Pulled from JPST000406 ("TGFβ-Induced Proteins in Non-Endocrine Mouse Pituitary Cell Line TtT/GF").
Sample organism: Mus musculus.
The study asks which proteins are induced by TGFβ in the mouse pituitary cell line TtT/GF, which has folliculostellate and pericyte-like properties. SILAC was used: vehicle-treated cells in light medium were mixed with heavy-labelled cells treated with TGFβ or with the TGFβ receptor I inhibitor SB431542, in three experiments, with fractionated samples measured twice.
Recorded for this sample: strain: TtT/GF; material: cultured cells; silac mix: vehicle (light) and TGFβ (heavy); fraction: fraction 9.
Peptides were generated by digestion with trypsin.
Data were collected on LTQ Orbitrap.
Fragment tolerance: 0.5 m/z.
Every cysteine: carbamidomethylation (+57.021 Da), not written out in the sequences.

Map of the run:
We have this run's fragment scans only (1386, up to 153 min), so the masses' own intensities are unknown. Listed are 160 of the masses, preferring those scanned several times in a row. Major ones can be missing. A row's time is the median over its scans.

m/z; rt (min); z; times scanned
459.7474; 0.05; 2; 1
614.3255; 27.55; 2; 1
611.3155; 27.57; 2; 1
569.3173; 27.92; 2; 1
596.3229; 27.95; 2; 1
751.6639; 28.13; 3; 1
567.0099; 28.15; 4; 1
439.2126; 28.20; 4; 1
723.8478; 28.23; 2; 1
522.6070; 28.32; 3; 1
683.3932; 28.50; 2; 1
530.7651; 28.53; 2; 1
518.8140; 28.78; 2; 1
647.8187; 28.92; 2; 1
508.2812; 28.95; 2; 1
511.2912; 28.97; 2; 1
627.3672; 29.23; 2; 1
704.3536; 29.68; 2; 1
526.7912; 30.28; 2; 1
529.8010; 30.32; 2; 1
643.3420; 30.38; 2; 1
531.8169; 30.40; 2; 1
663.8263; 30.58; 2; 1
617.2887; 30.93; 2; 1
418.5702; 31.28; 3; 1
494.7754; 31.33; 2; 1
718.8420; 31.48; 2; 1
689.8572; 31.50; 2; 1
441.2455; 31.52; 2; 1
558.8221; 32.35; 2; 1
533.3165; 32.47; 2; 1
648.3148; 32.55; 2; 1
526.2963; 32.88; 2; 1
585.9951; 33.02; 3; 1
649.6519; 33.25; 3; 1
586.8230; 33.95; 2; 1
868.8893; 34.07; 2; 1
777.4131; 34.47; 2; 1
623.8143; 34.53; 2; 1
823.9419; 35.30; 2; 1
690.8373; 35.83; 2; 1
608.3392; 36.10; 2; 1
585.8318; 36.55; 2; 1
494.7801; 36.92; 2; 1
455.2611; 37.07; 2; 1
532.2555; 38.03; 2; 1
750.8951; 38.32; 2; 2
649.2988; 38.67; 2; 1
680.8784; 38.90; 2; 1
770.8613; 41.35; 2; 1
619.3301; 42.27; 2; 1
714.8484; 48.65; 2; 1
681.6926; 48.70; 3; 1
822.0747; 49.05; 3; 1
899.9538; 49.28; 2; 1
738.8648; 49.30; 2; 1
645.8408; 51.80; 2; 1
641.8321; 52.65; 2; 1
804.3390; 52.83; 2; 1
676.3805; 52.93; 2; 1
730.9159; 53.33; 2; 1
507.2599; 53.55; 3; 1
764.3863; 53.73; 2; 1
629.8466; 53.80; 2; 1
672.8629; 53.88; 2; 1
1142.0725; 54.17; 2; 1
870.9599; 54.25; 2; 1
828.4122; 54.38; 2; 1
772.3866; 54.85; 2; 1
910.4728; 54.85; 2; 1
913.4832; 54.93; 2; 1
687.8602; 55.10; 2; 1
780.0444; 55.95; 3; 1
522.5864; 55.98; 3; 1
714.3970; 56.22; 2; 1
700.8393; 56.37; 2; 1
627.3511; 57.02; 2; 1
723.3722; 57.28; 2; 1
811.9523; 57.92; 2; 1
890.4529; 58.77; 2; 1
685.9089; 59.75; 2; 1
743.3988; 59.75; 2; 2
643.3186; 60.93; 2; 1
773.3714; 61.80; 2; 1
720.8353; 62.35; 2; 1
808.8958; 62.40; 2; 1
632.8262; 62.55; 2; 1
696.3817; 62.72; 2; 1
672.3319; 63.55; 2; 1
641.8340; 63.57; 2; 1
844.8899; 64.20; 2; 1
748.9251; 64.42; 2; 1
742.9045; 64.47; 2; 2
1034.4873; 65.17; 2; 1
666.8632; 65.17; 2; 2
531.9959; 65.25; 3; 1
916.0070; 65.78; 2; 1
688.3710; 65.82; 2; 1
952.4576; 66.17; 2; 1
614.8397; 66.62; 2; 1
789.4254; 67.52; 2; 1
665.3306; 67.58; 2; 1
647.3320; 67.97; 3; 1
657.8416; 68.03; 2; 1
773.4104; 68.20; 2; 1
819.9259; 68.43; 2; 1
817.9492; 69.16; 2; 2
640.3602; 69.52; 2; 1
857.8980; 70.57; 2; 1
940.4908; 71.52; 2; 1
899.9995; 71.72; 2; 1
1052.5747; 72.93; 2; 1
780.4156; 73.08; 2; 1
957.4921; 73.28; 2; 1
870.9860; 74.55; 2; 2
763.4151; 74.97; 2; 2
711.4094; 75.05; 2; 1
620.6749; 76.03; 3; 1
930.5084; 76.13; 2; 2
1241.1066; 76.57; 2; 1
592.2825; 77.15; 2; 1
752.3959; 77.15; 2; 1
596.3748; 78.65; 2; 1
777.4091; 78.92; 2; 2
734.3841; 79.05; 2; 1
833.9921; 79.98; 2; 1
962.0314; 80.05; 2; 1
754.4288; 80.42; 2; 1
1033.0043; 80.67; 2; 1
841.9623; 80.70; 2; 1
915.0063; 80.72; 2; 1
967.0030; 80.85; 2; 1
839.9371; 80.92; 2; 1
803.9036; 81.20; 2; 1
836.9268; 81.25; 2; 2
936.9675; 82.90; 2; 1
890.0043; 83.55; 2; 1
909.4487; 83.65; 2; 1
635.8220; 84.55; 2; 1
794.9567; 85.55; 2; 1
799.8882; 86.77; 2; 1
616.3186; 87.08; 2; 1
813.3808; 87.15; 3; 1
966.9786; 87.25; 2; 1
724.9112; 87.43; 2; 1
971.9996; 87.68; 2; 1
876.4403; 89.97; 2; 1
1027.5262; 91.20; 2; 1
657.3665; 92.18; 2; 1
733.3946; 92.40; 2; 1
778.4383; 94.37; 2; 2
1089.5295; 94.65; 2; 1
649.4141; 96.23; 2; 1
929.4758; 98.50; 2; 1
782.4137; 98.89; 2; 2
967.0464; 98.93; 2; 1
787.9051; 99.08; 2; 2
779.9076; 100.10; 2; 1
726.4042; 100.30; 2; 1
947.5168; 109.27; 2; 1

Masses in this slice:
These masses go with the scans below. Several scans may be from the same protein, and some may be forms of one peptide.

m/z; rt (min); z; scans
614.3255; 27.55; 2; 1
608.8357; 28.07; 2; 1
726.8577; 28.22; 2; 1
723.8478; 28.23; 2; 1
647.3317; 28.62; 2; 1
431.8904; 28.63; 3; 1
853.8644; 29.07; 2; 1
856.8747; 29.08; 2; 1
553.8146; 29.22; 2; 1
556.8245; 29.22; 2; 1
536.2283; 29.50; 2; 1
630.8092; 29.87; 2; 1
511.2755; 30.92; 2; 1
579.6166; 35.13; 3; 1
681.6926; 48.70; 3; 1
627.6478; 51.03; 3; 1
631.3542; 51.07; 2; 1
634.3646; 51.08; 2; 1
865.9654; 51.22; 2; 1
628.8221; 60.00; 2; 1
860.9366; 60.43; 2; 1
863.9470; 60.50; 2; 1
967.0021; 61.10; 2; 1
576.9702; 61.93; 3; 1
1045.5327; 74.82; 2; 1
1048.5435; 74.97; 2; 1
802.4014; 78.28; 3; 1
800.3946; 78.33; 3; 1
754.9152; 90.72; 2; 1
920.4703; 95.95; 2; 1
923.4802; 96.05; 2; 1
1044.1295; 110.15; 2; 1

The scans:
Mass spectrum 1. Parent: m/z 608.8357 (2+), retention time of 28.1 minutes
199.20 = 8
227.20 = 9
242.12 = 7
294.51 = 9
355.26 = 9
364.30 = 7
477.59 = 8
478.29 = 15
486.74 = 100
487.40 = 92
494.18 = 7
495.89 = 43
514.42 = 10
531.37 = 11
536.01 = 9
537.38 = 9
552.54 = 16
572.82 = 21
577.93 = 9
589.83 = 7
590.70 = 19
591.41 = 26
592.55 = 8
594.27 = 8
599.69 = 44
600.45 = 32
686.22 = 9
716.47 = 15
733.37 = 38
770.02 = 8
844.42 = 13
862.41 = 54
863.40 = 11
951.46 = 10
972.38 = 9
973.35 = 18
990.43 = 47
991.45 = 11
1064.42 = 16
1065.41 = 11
Call: LIQESDQHLK[Label:13C(6)] - firm
Explained peaks: 199.20 a2; 227.20 b2; 355.26 b3; 486.74 y8-H2O++; 495.89 y8++; 531.37 y4; 552.54 y9++; 599.69 p-H2O++; 686.22 b6; 733.37 y6; 844.42 y7-H2O; 862.41 y7; 863.40 y7 iso1; 951.46 b8; 972.38 y8-H2O; 990.43 y8; 991.45 y8 iso1; 1064.42 b9; 1065.41 b9 iso1

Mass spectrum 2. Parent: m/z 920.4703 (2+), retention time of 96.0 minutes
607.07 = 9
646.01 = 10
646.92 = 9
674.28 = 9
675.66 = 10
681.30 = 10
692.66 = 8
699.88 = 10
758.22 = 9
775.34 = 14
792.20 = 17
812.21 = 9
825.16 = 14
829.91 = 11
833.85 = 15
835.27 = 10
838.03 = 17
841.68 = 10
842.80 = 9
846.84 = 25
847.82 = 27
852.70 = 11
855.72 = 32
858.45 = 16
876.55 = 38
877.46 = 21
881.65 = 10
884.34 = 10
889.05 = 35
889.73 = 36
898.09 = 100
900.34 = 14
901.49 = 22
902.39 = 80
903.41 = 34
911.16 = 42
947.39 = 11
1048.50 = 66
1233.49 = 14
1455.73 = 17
Call: FTNMLGQPGSTALDLFK - good
Explained peaks: 607.07 b5; 646.01 b6-H2O; 775.34 b7-NH3; 792.20 b7; 846.84 y16++; 889.05 b8; 911.16 p-H2O++; 1048.50 y10; 1233.49 y12

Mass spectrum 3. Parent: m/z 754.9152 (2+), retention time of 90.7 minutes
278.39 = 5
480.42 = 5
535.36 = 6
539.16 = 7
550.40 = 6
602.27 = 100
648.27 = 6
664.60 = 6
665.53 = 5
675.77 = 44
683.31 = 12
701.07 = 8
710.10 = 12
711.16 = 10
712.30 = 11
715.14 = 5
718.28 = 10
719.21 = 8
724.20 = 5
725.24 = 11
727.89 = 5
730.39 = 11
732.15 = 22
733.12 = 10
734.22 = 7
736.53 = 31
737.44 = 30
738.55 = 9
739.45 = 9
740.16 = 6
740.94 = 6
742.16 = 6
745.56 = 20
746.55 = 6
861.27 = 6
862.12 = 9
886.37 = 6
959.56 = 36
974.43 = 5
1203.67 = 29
Call: SAFPFPITLQEPR[Label:13C(6)] - firm
Explained peaks: 480.42 y8++; 535.36 y4; 550.40 b5; 602.27 y10++; 648.27 y5; 675.77 y11++; 742.16 b7-H2O; 861.27 b8; 959.56 y8; 974.43 b9; 1203.67 y10

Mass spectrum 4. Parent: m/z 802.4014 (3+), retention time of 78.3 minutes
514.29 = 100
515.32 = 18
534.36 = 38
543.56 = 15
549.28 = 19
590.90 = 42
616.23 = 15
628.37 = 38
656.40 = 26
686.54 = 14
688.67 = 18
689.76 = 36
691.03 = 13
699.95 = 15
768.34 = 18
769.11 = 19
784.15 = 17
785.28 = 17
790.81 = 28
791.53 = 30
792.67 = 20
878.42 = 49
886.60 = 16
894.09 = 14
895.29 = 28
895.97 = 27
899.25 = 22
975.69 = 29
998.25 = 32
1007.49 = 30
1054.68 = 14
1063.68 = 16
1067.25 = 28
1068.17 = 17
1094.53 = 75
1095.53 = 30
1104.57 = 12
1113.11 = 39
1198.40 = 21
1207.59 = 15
Call: TPEQCPSVVSLLSESYNPHVR[Label:13C(6)] - firm
Explained peaks: 514.29 y4; 515.32 y4 iso1; 534.36 b10-H2O++; 543.56 b10++; 590.90 b11-H2O++; 616.23 b5; 628.37 y5; 656.40 b12++; 691.03 b13-H2O++; 699.95 b13++; 791.53 y6; 878.42 y7; 886.60 y16-H2O++; 895.97 y16++; 899.25 b8; 975.69 y17++; 1007.49 y8; 1054.68 b19-H2O++; 1063.68 b19++; 1094.53 y9; 1095.53 y9 iso1; 1113.11 b20++; 1198.40 b11; 1207.59 y10

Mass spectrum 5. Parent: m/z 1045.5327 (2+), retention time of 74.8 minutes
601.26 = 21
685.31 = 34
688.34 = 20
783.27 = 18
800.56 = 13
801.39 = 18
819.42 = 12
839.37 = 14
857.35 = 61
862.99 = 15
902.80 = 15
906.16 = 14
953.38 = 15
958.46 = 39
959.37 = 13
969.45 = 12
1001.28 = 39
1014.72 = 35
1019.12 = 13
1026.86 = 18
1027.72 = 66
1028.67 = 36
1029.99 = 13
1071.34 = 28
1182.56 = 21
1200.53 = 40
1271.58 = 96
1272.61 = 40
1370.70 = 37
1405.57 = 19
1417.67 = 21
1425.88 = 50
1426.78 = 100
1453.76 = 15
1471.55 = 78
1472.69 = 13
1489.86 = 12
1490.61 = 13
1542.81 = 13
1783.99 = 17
Call: LATYGITVAELTGDHQLCK - firm
Explained peaks: 601.26 b6-H2O; 685.31 y5; 783.27 y6-NH3; 800.56 y6; 801.39 b8-H2O; 819.42 b8; 839.37 y7-H2O; 857.35 y7; 902.80 y16++; 953.38 y17++; 958.46 y8; 959.37 y8 iso1; 1071.34 y9; 1182.56 y10-H2O; 1200.53 y10; 1271.58 y11; 1272.61 y11 iso1; 1370.70 y12; 1405.57 b14; 1453.76 y13-H2O; 1471.55 y13; 1472.69 y13 iso1; 1542.81 b15; 1783.99 b17

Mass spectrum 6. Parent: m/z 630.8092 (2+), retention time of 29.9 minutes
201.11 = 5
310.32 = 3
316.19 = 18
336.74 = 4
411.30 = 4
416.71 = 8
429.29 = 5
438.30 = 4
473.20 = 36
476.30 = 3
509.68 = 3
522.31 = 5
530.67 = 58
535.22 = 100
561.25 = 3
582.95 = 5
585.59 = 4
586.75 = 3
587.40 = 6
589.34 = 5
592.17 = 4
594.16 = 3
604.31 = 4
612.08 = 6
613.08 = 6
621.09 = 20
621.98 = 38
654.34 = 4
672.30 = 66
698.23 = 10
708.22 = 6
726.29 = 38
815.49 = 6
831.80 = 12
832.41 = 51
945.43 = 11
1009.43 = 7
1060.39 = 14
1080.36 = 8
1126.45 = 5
Call: SLDICHPQER[Label:13C(6)] - firm
Explained peaks: 201.11 b2; 310.32 y2; 316.19 b3; 336.74 y5++; 411.30 b4-H2O; 416.71 y6++; 429.29 b4; 438.30 y3; 473.20 y7++; 530.67 y8++; 535.22 y4; 561.25 a5; 587.40 y9++; 589.34 b5; 621.98 p-H2O++; 654.34 y5-H2O; 672.30 y5; 698.23 a6; 708.22 b6-H2O; 726.29 b6; 832.41 y6; 945.43 y7; 1060.39 y8; 1080.36 b9

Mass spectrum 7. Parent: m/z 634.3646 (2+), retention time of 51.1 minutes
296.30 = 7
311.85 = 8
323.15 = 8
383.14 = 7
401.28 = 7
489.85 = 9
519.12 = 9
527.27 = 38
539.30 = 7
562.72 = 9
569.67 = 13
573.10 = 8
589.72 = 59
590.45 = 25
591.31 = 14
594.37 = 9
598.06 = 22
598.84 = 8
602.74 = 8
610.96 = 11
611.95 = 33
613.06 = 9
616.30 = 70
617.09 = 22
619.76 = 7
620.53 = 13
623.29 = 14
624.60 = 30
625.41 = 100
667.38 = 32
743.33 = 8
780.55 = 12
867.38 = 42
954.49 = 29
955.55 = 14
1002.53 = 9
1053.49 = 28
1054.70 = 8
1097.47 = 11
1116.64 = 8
Call: LTVSSLQESGLK[Label:13C(6)] - firm
Explained peaks: 296.30 b3-H2O; 323.15 y3; 383.14 b4-H2O; 401.28 b4; 527.27 y10++; 539.30 y5; 625.41 p-H2O++; 667.38 y6; 780.55 y7; 867.38 y8; 954.49 y9; 955.55 y9 iso1; 1002.53 b10; 1053.49 y10; 1097.47 b11-H2O

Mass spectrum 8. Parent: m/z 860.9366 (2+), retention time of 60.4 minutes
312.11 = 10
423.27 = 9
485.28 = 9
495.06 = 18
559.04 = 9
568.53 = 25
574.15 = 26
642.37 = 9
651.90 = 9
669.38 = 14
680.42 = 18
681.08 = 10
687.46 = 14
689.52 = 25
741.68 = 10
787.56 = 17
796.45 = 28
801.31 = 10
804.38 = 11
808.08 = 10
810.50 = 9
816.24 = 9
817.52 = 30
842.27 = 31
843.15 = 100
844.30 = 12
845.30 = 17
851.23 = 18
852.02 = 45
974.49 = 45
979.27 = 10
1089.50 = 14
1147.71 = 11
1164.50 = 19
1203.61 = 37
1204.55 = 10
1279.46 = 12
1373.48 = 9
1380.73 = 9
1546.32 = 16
Call: YAIAVNDLGTEYVHR - firm
Explained peaks: 312.11 y2; 574.15 y4; 651.90 y11++; 687.46 y12++; 804.38 y6; 842.27 b8-H2O; 852.02 p-H2O++; 974.49 y8; 1089.50 y9; 1147.71 b11; 1203.61 y10; 1204.55 y10 iso1; 1373.48 y12

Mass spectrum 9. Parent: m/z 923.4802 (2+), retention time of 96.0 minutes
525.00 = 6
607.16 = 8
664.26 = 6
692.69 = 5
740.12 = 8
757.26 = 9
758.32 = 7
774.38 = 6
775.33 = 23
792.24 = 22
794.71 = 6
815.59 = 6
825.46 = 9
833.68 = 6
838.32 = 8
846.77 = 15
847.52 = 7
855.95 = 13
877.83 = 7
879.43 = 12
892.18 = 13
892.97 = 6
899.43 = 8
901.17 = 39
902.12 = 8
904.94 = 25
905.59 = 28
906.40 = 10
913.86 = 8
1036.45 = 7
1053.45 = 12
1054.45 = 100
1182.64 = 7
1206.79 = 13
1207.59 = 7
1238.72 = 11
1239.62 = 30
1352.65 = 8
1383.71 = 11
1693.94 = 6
Compared with scan 2, the neutral mass is about 6.02 Da heavier. The peaks in common include that scan's b5 and b7. Moved by the same mass: scan 2's y10 to 1054.45, y12 to 1239.62.
Call: FTNMLGQPGSTALDLFK[Label:13C(6)] - good
Explained peaks: 607.16 b5; 664.26 b6; 774.38 b7-H2O; 775.33 b7-NH3; 792.24 b7; 1036.45 y10-H2O; 1054.45 y10; 1182.64 y11; 1239.62 y12; 1352.65 y13

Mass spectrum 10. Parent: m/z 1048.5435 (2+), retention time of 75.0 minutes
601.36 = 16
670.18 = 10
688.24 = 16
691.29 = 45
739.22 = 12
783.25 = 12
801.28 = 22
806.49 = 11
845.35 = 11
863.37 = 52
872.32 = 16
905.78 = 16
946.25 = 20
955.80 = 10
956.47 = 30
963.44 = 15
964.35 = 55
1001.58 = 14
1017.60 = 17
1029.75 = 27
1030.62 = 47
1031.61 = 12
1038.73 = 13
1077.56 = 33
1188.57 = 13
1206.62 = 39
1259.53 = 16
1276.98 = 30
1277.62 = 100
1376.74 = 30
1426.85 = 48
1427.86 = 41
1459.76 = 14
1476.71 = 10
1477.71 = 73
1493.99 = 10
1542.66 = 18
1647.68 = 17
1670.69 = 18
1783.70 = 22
Relative to scan 5, the neutral mass is about 6.02 Da heavier. Recurring here: that scan's b15 and b17. Shifted by that mass: scan 5's y5 to 691.29, y6 to 806.49, y7 to 863.37, y8 to 964.35, y9 to 1077.56.
Call: LATYGITVAELTGDHQLCK[Label:13C(6)] - firm
Explained peaks: 601.36 b6-H2O; 691.29 y5; 739.22 y13++; 801.28 b8-H2O; 806.49 y6; 845.35 y7-H2O; 863.37 y7; 872.32 b9-H2O; 905.78 y16++; 946.25 y8-H2O; 956.47 y17++; 964.35 y8; 1001.58 b10-H2O; 1077.56 y9; 1188.57 y10-H2O; 1206.62 y10; 1259.53 y11-H2O; 1277.62 y11; 1376.74 y12; 1459.76 y13-H2O; 1477.71 y13; 1542.66 b15; 1647.68 y15; 1670.69 b16; 1783.70 b17

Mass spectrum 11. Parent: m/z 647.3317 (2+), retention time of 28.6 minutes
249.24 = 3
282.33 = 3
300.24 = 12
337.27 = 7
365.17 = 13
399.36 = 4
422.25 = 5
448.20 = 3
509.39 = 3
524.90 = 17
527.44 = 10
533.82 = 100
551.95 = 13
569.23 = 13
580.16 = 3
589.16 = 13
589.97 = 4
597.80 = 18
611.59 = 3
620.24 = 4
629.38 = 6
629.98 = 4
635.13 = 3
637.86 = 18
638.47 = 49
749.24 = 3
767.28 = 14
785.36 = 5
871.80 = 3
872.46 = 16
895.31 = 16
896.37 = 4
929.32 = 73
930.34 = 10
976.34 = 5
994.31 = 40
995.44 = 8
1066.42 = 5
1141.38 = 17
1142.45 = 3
Call: VGAHGSEEGAVFK[Label:13C(6)] - firm
Explained peaks: 300.24 y2; 337.27 a4; 365.17 b4; 399.36 y3; 422.25 b5; 448.20 b10++; 524.90 y10-H2O++; 527.44 y5; 533.82 y10++; 569.23 y11++; 597.80 y12++; 620.24 b7-H2O; 638.47 p-H2O++; 749.24 b8-H2O; 767.28 b8; 785.36 y7; 872.46 y8; 895.31 b10; 896.37 b10 iso1; 929.32 y9; 930.34 y9 iso1; 976.34 b11-H2O; 994.31 b11; 995.44 b11 iso1; 1066.42 y10; 1141.38 b12; 1142.45 b12 iso1

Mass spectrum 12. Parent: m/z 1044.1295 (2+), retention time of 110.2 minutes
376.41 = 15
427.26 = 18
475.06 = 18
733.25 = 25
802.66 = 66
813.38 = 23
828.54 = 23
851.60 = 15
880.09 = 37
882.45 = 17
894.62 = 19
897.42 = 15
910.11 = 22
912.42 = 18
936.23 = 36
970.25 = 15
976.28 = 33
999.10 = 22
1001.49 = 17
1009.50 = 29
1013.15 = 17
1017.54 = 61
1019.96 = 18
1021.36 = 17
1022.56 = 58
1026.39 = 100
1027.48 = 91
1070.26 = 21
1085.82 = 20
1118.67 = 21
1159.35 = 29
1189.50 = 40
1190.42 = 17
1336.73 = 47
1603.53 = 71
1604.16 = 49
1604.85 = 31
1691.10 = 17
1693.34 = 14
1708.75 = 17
Call: VVTIAPGLFATPLLTTLPEK[Label:13C(6)] - good
Explained peaks: 475.06 y4-NH3; 733.25 b8-H2O; 802.66 y15++; 894.62 y17++; 1017.54 y9; 1118.67 y10; 1189.50 y11; 1190.42 y11 iso1; 1336.73 y12; 1603.53 y15; 1691.10 b17-H2O; 1708.75 b17

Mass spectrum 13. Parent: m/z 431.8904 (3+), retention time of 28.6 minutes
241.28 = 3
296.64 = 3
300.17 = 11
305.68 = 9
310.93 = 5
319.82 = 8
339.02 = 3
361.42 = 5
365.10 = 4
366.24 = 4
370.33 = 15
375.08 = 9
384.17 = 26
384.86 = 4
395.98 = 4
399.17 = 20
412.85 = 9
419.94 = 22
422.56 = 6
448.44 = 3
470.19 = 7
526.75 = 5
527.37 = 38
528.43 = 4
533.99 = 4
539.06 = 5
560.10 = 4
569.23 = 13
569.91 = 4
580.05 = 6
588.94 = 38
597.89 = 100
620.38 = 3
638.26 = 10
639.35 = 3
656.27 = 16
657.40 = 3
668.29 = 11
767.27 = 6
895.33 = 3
Same neutral mass as scan 11, at another charge and at about the same time. Shared peaks include scan 11's b10, b10++, y2, y3, y5, y10++, y11++ and y12++.
Call: VGAHGSEEGAVFK[Label:13C(6)] - firm
Explained peaks: 300.17 y2; 365.10 b4; 375.08 b8-H2O++; 384.17 b8++ or y7-H2O++; 399.17 y3; 412.85 b9++; 448.44 b10++; 470.19 y4; 527.37 y5; 528.43 y5 iso1; 533.99 y10++; 569.23 y11++; 588.94 y12-H2O++; 597.89 y12++; 638.26 b7; 656.27 y6; 657.40 y6 iso1; 767.27 b8; 895.33 b10

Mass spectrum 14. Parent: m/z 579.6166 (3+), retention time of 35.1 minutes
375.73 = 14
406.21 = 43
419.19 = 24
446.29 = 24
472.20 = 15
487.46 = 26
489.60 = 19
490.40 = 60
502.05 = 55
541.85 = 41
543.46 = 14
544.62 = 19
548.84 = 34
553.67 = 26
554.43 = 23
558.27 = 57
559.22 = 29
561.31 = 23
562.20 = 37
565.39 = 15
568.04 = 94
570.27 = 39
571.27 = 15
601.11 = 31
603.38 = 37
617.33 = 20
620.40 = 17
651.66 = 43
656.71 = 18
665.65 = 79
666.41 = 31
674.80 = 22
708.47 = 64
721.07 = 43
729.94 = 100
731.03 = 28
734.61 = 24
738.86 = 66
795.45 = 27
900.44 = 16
Call: FLQDHGSDSFLAEHK[Label:13C(6)] - firm
Explained peaks: 375.73 y6++; 419.19 y3; 472.20 y4-H2O; 490.40 y4; 548.84 y10++; 568.04 b10++; 603.38 y5; 617.33 y11++; 674.80 y12++; 738.86 y13++; 795.45 y14++; 900.44 b8

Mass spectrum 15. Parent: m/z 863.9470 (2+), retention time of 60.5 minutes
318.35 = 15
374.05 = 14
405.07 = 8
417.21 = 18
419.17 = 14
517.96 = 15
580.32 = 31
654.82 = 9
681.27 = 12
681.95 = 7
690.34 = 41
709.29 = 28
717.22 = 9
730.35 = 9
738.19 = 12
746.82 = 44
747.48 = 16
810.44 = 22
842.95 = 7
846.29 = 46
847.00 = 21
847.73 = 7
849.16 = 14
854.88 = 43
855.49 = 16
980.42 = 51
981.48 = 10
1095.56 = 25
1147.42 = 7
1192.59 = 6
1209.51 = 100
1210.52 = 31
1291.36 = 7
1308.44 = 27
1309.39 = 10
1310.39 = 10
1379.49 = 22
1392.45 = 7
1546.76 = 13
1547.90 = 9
Compared with scan 8, the neutral mass is about 6.02 Da heavier. The peaks in common include scan 8's b11. Shifted by that mass: that scan's y2 to 318.35, y4 to 580.32, y6 to 810.44, y8 to 980.42, y9 to 1095.56.
Call: YAIAVNDLGTEYVHR[Label:13C(6)] - firm
Explained peaks: 318.35 y2; 417.21 y3; 419.17 b4; 517.96 b5; 580.32 y4; 654.82 y11++; 681.27 y12-H2O++; 690.34 y12++; 709.29 y5; 730.35 b7-NH3; 746.82 y13++; 810.44 y6; 854.88 p-H2O++; 980.42 y8; 981.48 y8 iso1; 1095.56 y9; 1147.42 b11; 1192.59 y10-NH3; 1209.51 y10; 1210.52 y10 iso1; 1291.36 y11-NH3; 1308.44 y11; 1309.39 y11 iso1; 1310.39 b12; 1379.49 y12; 1392.45 b13-NH3; 1546.76 b14; 1547.90 b14 iso1

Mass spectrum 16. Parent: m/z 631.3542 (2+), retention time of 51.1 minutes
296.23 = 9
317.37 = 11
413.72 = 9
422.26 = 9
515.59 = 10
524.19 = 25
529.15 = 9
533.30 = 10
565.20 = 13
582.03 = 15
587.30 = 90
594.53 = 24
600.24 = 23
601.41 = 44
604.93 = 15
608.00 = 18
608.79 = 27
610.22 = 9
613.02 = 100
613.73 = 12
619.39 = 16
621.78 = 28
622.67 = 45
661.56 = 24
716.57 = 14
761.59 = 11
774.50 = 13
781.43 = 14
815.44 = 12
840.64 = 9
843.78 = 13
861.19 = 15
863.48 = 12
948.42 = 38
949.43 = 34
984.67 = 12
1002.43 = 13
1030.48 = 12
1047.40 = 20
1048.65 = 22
Compared with scan 7, this peptide measures about 6.02 Da lighter. Shared peaks include that scan's b10. Moved by the same mass: scan 7's y3 to 317.37, y5 to 533.30, y7 to 774.50, y8 to 861.19, y9 to 948.42.
Call: LTVSSLQESGLK - firm
Explained peaks: 296.23 b3-H2O; 317.37 y3; 524.19 y10++; 533.30 y5; 601.41 b6; 622.67 p-H2O++; 774.50 y7; 861.19 y8; 948.42 y9; 1002.43 b10; 1030.48 y10-NH3; 1047.40 y10

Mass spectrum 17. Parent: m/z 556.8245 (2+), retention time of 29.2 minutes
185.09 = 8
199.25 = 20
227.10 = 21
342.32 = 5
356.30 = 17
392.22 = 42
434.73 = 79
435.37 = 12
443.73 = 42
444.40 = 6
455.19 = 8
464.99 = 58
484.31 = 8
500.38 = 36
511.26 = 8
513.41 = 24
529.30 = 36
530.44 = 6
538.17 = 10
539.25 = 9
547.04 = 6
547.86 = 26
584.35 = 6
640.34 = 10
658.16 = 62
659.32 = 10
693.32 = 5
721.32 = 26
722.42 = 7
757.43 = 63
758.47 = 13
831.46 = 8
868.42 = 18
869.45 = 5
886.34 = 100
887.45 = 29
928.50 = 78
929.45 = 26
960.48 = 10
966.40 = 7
Call: LLEVEHPAAK[Label:13C(6)] - firm
Explained peaks: 199.25 a2; 227.10 b2; 356.30 b3; 392.22 y4; 443.73 y8++; 455.19 b4; 500.38 y9++; 511.26 y5-H2O; 529.30 y5; 530.44 y5 iso1; 547.86 p-H2O++; 584.35 b5; 640.34 y6-H2O; 658.16 y6; 659.32 y6 iso1; 693.32 a6; 721.32 b6; 722.42 b6 iso1; 757.43 y7; 758.47 y7 iso1; 868.42 y8-H2O; 886.34 y8; 887.45 y8 iso1; 960.48 b9

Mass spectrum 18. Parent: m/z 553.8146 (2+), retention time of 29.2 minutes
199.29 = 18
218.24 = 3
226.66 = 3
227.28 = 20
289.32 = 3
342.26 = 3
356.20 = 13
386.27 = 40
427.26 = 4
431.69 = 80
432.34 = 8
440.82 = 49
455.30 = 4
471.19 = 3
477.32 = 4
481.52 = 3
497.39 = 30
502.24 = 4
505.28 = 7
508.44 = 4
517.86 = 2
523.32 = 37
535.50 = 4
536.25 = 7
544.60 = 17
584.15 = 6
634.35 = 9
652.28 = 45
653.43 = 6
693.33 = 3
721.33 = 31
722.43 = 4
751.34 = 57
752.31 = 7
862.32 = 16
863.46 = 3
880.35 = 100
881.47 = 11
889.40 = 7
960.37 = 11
Relative to scan 17, this peptide measures about 6.02 Da lighter. Shared peaks include that scan's b2, b3, b4, b5, b6 and b9. Shifted by that mass: scan 17's y4 to 386.27, y5 to 523.32, y6 to 652.28, y7 to 751.34, y8 to 880.35.
Call: LLEVEHPAAK - firm
Explained peaks: 199.29 a2; 218.24 y2; 227.28 b2; 289.32 y3; 356.20 b3; 386.27 y4; 427.26 a4; 431.69 y8-H2O++; 440.82 y8++; 455.30 b4; 497.39 y9++; 505.28 y5-H2O; 523.32 y5; 544.60 p-H2O++; 584.15 b5; 634.35 y6-H2O; 652.28 y6; 653.43 y6 iso1; 693.33 a6; 721.33 b6; 722.43 b6 iso1; 751.34 y7; 752.31 y7 iso1; 862.32 y8-H2O; 880.35 y8; 881.47 y8 iso1; 889.40 b8; 960.37 b9

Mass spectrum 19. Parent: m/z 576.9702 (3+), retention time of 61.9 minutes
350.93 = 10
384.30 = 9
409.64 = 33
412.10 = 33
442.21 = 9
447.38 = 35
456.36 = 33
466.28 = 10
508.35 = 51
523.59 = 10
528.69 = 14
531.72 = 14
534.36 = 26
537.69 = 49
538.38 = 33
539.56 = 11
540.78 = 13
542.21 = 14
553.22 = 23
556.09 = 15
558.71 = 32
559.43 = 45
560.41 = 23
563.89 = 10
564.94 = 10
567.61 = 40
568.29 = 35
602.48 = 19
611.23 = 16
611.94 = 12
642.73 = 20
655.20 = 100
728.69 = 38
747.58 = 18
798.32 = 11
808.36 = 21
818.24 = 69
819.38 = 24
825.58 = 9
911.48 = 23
Call: ITHPVYSLYFPEEK[Label:13C(6)] - good
Explained peaks: 409.64 y6++; 447.38 b8-H2O++; 456.36 b8++; 466.28 y7++; 508.35 y4; 528.69 b9-H2O++; 537.69 b9++; 602.48 b10-H2O++; 611.23 b10++; 655.20 y5; 798.32 b7; 808.36 y13++; 818.24 y6; 819.38 y6 iso1; 911.48 b8

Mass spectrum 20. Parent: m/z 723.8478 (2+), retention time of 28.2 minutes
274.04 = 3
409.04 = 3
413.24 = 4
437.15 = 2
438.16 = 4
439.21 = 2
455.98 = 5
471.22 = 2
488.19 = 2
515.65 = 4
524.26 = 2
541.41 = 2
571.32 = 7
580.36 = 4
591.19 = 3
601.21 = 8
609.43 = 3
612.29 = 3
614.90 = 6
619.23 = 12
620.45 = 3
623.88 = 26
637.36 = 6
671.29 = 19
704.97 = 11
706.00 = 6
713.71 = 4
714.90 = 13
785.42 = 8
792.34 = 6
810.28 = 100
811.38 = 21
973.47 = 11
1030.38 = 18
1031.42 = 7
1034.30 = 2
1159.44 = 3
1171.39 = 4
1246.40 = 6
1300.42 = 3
Call: SLSEGYPTAQHEK - firm
Explained peaks: 413.24 y3; 515.65 y9++; 524.26 y4-NH3; 541.41 y4; 580.36 y10++; 612.29 y5; 619.23 b6-H2O; 623.88 y11++; 637.36 b6; 671.29 y12-H2O++; 714.90 p-H2O++; 792.34 y7-H2O; 810.28 y7; 811.38 y7 iso1; 973.47 y8; 1030.38 y9; 1031.42 y9 iso1; 1034.30 b10; 1159.44 y10; 1171.39 b11; 1246.40 y11; 1300.42 b12

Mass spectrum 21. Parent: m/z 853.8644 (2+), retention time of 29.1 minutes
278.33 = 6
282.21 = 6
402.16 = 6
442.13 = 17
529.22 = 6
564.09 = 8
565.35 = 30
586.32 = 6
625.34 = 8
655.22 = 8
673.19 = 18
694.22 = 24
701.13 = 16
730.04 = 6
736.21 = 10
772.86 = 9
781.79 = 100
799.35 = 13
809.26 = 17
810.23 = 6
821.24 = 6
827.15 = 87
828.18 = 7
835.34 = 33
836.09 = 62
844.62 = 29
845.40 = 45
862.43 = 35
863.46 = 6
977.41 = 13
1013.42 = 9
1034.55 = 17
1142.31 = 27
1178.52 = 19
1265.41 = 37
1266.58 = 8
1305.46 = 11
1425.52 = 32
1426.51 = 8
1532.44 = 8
Call: GSHCSGSGDPAEYNLR - firm
Explained peaks: 282.21 b3; 402.16 y3; 442.13 b4; 529.22 b5; 565.35 y4; 586.32 b6; 655.22 b7-H2O; 673.19 b7; 694.22 y5; 730.04 b8; 772.86 y14-H2O++; 781.79 y14++; 827.15 b9-H2O; 828.18 b9-H2O iso1; 862.43 y7; 863.46 y7 iso1; 977.41 y8; 1013.42 b11; 1034.55 y9; 1142.31 b12; 1178.52 y11; 1265.41 y12; 1266.58 y12 iso1; 1305.46 b13; 1425.52 y13; 1426.51 y13 iso1; 1532.44 b15

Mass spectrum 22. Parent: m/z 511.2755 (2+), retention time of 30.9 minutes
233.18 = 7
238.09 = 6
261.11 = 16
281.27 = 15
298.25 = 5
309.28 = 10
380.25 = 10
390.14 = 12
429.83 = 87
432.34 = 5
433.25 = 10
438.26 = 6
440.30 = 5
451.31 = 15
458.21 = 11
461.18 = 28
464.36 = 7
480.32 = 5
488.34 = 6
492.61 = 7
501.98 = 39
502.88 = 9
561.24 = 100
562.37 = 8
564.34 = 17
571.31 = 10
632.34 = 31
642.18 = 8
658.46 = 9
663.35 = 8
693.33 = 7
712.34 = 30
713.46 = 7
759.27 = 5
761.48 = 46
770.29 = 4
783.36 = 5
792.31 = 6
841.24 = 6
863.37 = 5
Call: YPEAPPSVR[Label:13C(6)] - firm
Explained peaks: 233.18 a2; 261.11 b2; 281.27 y5++; 390.14 b3; 429.83 y8++; 461.18 b4; 464.36 y4; 501.98 p-H2O++; 561.24 y5; 562.37 y5 iso1; 632.34 y6; 761.48 y7; 841.24 b8

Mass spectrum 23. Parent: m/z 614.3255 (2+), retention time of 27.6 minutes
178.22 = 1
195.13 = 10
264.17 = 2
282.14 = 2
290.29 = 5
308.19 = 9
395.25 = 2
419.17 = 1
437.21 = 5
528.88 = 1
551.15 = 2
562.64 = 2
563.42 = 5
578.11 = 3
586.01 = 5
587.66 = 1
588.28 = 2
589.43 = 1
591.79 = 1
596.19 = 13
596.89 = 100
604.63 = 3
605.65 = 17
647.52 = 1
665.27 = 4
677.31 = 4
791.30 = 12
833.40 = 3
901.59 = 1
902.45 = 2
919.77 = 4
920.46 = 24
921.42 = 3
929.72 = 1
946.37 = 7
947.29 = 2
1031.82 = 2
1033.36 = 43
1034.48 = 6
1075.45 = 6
Call: GHLENNPALEK[Label:13C(6)] - firm
Explained peaks: 195.13 b2; 264.17 y2-H2O; 282.14 y2; 308.19 b3; 395.25 y3; 419.17 b4-H2O; 437.21 b4; 551.15 b5; 563.42 y5; 586.01 y10++; 665.27 b6; 677.31 y6; 791.30 y7; 833.40 b8; 902.45 y8-H2O; 920.46 y8; 921.42 y8 iso1; 946.37 b9; 947.29 b9 iso1; 1033.36 y9; 1034.48 y9 iso1; 1075.45 b10

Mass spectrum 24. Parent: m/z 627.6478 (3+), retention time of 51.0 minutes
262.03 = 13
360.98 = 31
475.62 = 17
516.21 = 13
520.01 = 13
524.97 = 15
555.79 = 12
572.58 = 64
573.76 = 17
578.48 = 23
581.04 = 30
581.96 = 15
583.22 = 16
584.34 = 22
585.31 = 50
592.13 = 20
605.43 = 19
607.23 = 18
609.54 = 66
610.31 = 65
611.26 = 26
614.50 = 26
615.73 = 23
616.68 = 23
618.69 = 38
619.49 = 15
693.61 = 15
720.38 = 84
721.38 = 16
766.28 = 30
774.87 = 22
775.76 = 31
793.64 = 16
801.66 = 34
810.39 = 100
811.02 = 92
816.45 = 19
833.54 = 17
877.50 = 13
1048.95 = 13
Call: TCAYTNHTVLPEALER[Label:13C(6)] - good
Explained peaks: 262.03 b2; 360.98 y6++; 475.62 b8++; 524.97 b9++; 581.04 b10++; 605.43 y5-H2O; 693.61 y12++; 720.38 y6; 721.38 y6 iso1; 774.87 y13++; 810.39 y14++; 816.45 y7-NH3; 833.54 y7

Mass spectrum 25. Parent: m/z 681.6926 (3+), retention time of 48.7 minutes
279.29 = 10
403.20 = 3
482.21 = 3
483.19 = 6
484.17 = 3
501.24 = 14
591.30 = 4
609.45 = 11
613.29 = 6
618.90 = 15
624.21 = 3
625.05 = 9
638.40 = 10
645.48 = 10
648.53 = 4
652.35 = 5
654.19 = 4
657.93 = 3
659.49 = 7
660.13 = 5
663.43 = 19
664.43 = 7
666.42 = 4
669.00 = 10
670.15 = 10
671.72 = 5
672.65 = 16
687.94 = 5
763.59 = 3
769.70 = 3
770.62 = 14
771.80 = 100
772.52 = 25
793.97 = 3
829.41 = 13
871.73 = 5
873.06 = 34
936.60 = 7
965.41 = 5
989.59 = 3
Call: LGQSDPAPLQHQVDIYQK[Label:13C(6)] - firm
Explained peaks: 279.29 y4++; 501.24 b5; 652.35 b7-NH3; 672.65 y5; 687.94 y11++; 771.80 y13++ or y6; 829.41 y14++; 873.06 y15++; 989.59 b10-H2O

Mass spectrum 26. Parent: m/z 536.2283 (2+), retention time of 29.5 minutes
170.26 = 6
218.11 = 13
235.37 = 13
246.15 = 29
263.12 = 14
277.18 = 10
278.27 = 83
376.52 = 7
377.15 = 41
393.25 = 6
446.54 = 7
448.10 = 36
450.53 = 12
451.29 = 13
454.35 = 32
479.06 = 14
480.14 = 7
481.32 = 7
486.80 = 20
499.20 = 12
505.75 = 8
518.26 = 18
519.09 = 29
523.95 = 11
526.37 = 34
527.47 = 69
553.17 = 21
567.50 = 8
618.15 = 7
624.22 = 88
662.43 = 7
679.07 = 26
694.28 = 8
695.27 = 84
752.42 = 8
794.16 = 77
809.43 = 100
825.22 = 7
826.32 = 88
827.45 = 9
Call: NMMAACDPR[Label:13C(6)] - firm
Explained peaks: 218.11 a2; 246.15 b2; 277.18 y4++; 278.27 y2; 377.15 b3; 393.25 y3; 448.10 b4; 479.06 y8++; 519.09 b5; 527.47 p-H2O++; 553.17 y4; 624.22 y5; 679.07 b6; 695.27 y6; 794.16 b7; 826.32 y7; 827.45 y7 iso1

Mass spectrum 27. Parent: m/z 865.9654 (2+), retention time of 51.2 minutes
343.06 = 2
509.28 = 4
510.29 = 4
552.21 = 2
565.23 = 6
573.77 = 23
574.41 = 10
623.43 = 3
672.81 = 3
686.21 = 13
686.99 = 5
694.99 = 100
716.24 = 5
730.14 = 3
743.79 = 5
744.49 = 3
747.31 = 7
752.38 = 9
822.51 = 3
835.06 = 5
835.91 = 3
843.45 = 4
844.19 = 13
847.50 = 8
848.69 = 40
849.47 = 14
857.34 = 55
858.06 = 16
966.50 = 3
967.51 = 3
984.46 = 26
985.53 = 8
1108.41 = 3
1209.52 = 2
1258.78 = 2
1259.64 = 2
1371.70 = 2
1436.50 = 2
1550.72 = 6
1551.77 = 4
Call: NLDIER[Label:13C(6)]PTYTNLNR[Label:13C(6)] - firm
Explained peaks: 343.06 b3; 573.77 y9++; 623.43 y5; 686.21 y11-H2O++ or y11-NH3++; 694.99 y11++; 730.14 b6-NH3; 747.31 b6; 752.38 y12++; 844.19 b7; 857.34 p-H2O++; 966.50 y8-H2O; 967.51 y8-NH3; 984.46 y8; 985.53 y8 iso1; 1108.41 b9; 1209.52 b10; 1371.70 y11-NH3; 1436.50 b12; 1550.72 b13; 1551.77 b13 iso1

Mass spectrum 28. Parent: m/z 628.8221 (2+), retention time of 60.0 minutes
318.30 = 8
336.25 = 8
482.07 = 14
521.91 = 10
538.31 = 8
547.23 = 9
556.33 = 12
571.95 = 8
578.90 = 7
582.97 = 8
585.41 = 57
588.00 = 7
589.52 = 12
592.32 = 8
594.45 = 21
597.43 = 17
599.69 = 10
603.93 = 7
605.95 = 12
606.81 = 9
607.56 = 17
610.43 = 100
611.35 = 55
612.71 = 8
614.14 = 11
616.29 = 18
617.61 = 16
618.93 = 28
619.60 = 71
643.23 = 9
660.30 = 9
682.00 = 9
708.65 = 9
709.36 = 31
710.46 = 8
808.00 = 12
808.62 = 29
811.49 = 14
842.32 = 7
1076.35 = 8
Call: YGDLVDYLHR[Label:13C(6)] - firm
Explained peaks: 318.30 y2; 336.25 b3; 547.23 y9++; 594.45 y4; 619.60 p-H2O++; 709.36 y5; 710.46 y5 iso1; 808.62 y6; 1076.35 b9

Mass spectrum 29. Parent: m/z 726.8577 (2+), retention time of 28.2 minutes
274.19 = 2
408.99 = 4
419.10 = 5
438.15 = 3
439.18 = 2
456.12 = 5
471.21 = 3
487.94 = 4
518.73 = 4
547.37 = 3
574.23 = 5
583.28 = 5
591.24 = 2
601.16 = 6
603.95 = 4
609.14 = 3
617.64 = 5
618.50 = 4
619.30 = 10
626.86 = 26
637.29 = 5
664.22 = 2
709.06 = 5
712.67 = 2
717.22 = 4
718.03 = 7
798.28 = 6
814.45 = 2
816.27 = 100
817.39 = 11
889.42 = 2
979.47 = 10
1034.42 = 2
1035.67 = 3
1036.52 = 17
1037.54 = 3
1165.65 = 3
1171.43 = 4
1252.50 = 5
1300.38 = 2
Relative to scan 20, the neutral mass is about 6.02 Da heavier. The peaks in common include that scan's b6, b10, b11 and b12. Moved by the same mass: scan 20's y3 to 419.10, y4 to 547.37, y7 to 816.27, y8 to 979.47, y9 to 1036.52.
Call: SLSEGYPTAQHEK[Label:13C(6)] - firm
Explained peaks: 419.10 y3; 456.12 b5-H2O; 518.73 y9++; 547.37 y4; 583.28 y10++; 619.30 b6-H2O; 626.86 y11++; 637.29 b6; 718.03 p-H2O++; 798.28 y7-H2O; 816.27 y7; 979.47 y8; 1034.42 b10; 1036.52 y9; 1037.54 y9 iso1; 1165.65 y10; 1171.43 b11; 1252.50 y11; 1300.38 b12

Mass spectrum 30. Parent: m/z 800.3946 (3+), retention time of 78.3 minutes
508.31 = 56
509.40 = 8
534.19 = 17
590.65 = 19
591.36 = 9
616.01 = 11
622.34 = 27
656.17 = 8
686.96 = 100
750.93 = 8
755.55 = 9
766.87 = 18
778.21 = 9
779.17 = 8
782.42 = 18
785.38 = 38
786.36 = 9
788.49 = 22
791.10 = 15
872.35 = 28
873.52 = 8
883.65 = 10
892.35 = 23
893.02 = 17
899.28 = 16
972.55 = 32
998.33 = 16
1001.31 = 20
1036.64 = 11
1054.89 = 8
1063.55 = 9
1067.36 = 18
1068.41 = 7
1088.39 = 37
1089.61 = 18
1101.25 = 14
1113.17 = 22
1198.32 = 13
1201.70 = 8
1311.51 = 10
Compared with scan 4, the neutral mass is about 6.02 Da lighter. The peaks in common include scan 4's b5, b8, b11, b12++, b19++ and b20++. Shifted by that mass: scan 4's y4 to 508.31, y5 to 622.34, y6 to 785.38, y7 to 872.35, y8 to 1001.31.
Call: TPEQCPSVVSLLSESYNPHVR - firm
Explained peaks: 508.31 y4; 509.40 y4 iso1; 534.19 y14+++ or b10-H2O++; 590.65 b11-H2O++; 616.01 b5; 622.34 y5; 656.17 b12++; 750.93 y13++; 755.55 b14-H2O++; 766.87 y20+++; 785.38 y6; 786.36 y6 iso1; 872.35 y7; 873.52 y7 iso1; 892.35 y16++; 899.28 b8; 972.55 y17++; 998.33 b9; 1001.31 y8; 1036.64 y18++; 1063.55 b19++; 1067.36 b10-H2O; 1088.39 y9; 1101.25 y19++; 1113.17 b20++; 1198.32 b11; 1201.70 y10; 1311.51 b12

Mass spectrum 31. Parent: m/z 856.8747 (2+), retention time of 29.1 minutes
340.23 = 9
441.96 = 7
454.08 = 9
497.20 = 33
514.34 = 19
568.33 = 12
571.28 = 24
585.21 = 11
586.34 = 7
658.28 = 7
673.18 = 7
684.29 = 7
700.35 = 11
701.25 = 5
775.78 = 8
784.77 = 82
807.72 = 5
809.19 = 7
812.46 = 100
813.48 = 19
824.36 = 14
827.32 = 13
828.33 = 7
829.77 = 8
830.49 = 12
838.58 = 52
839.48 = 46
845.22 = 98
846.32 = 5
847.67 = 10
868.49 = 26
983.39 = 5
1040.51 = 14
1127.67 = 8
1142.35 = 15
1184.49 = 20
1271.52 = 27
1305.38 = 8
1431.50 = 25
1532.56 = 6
Compared with scan 21, the neutral mass is about 6.02 Da heavier. Recurring here: that scan's b4, b7, b12, b13 and b15. Shifted by that mass: scan 21's y4 to 571.28, y5 to 700.35, y7 to 868.49, y8 to 983.39, y9 to 1040.51.
Call: GSHCSGSGDPAEYNLR[Label:13C(6)] - firm
Explained peaks: 441.96 b4; 571.28 y4; 673.18 b7; 700.35 y5; 701.25 y5 iso1; 775.78 y14-H2O++; 784.77 y14++; 827.32 b9-H2O; 845.22 b9; 846.32 b9 iso1; 847.67 p-H2O++; 868.49 y7; 983.39 y8; 1040.51 y9; 1127.67 y10; 1142.35 b12; 1184.49 y11; 1271.52 y12; 1305.38 b13; 1431.50 y13; 1532.56 b15

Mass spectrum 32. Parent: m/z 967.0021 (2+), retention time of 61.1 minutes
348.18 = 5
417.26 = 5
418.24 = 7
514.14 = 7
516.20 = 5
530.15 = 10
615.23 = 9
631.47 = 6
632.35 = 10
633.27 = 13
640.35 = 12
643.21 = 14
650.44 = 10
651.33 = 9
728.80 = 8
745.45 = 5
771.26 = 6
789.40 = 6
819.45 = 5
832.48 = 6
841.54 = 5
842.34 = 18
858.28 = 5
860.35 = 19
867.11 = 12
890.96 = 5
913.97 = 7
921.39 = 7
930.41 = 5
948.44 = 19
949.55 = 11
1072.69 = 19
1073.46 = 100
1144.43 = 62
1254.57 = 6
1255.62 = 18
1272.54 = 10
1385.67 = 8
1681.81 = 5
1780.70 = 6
Call: TVFEALQAPACHENLVK[Label:13C(6)] - firm
Explained peaks: 530.15 b5-H2O; 633.27 a6; 643.21 b6-H2O; 728.80 y13++; 745.45 y6; 771.26 b7-H2O; 789.40 b7; 841.54 b15++; 842.34 b8-H2O; 860.35 b8; 867.11 y15++; 890.96 b16++; 1073.46 y9; 1144.43 y10; 1254.57 y11-H2O; 1255.62 y11-NH3; 1272.54 y11; 1385.67 y12; 1681.81 b15; 1780.70 b16

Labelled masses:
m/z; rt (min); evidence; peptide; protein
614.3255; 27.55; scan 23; GHLENNPALEK[Label:13C(6)]; Rplp0
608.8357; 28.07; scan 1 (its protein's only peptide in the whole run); LIQESDQHLK[Label:13C(6)]; Tcerg1 (rests on one peptide)
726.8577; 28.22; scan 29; SLSEGYPTAQHEK[Label:13C(6)]; Acadvl
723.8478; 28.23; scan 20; SLSEGYPTAQHEK; Acadvl
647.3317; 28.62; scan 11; VGAHGSEEGAVFK[Label:13C(6)]; Ckap4
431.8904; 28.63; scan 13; VGAHGSEEGAVFK[Label:13C(6)]; Ckap4
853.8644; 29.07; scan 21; GSHCSGSGDPAEYNLR; Lmna
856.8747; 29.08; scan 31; GSHCSGSGDPAEYNLR[Label:13C(6)]; Lmna
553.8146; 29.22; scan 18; LLEVEHPAAK; Tcp1
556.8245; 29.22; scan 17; LLEVEHPAAK[Label:13C(6)]; Tcp1
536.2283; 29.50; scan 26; NMMAACDPR[Label:13C(6)]; Tubb2a (or a close relative)
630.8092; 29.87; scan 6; SLDICHPQER[Label:13C(6)]; Acot9 (or a close relative)
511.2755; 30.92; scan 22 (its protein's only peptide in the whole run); YPEAPPSVR[Label:13C(6)]; Ube2v1 (or a close relative) (rests on one peptide)
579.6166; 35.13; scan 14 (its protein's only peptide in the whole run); FLQDHGSDSFLAEHK[Label:13C(6)]; Fkbp3 (rests on one peptide)
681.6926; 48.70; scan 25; LGQSDPAPLQHQVDIYQK[Label:13C(6)]; Tkt
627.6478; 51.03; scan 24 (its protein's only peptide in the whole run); TCAYTNHTVLPEALER[Label:13C(6)]; Pygb (or a close relative) (rests on one peptide)
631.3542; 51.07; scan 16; LTVSSLQESGLK; Flna
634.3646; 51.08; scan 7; LTVSSLQESGLK[Label:13C(6)]; Flna
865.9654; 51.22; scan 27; NLDIER[Label:13C(6)]PTYTNLNR[Label:13C(6)]; Tuba1a (or a close relative)
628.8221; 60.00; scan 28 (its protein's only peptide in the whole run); YGDLVDYLHR[Label:13C(6)]; Pdgfrb (rests on one peptide)
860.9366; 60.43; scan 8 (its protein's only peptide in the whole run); YAIAVNDLGTEYVHR; Gls (rests on one peptide)
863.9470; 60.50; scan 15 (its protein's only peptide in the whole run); YAIAVNDLGTEYVHR[Label:13C(6)]; Gls (rests on one peptide)
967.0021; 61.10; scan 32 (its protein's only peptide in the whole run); TVFEALQAPACHENLVK[Label:13C(6)]; Ap2a2 (rests on one peptide)
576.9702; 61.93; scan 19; ITHPVYSLYFPEEK[Label:13C(6)]; Sec63
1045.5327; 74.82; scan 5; LATYGITVAELTGDHQLCK; Snrnp200
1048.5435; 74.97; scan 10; LATYGITVAELTGDHQLCK[Label:13C(6)]; Snrnp200
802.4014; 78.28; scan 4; TPEQCPSVVSLLSESYNPHVR[Label:13C(6)]; Psmd1
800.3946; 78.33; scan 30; TPEQCPSVVSLLSESYNPHVR; Psmd1
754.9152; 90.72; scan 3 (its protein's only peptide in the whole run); SAFPFPITLQEPR[Label:13C(6)]; Sorbs3 (rests on one peptide)
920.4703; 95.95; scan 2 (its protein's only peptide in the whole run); FTNMLGQPGSTALDLFK; Prpf40a (rests on one peptide)
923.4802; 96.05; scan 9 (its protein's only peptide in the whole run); FTNMLGQPGSTALDLFK[Label:13C(6)]; Prpf40a (rests on one peptide)
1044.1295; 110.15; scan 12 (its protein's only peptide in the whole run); VVTIAPGLFATPLLTTLPEK[Label:13C(6)]; Hsd17b10 (rests on one peptide)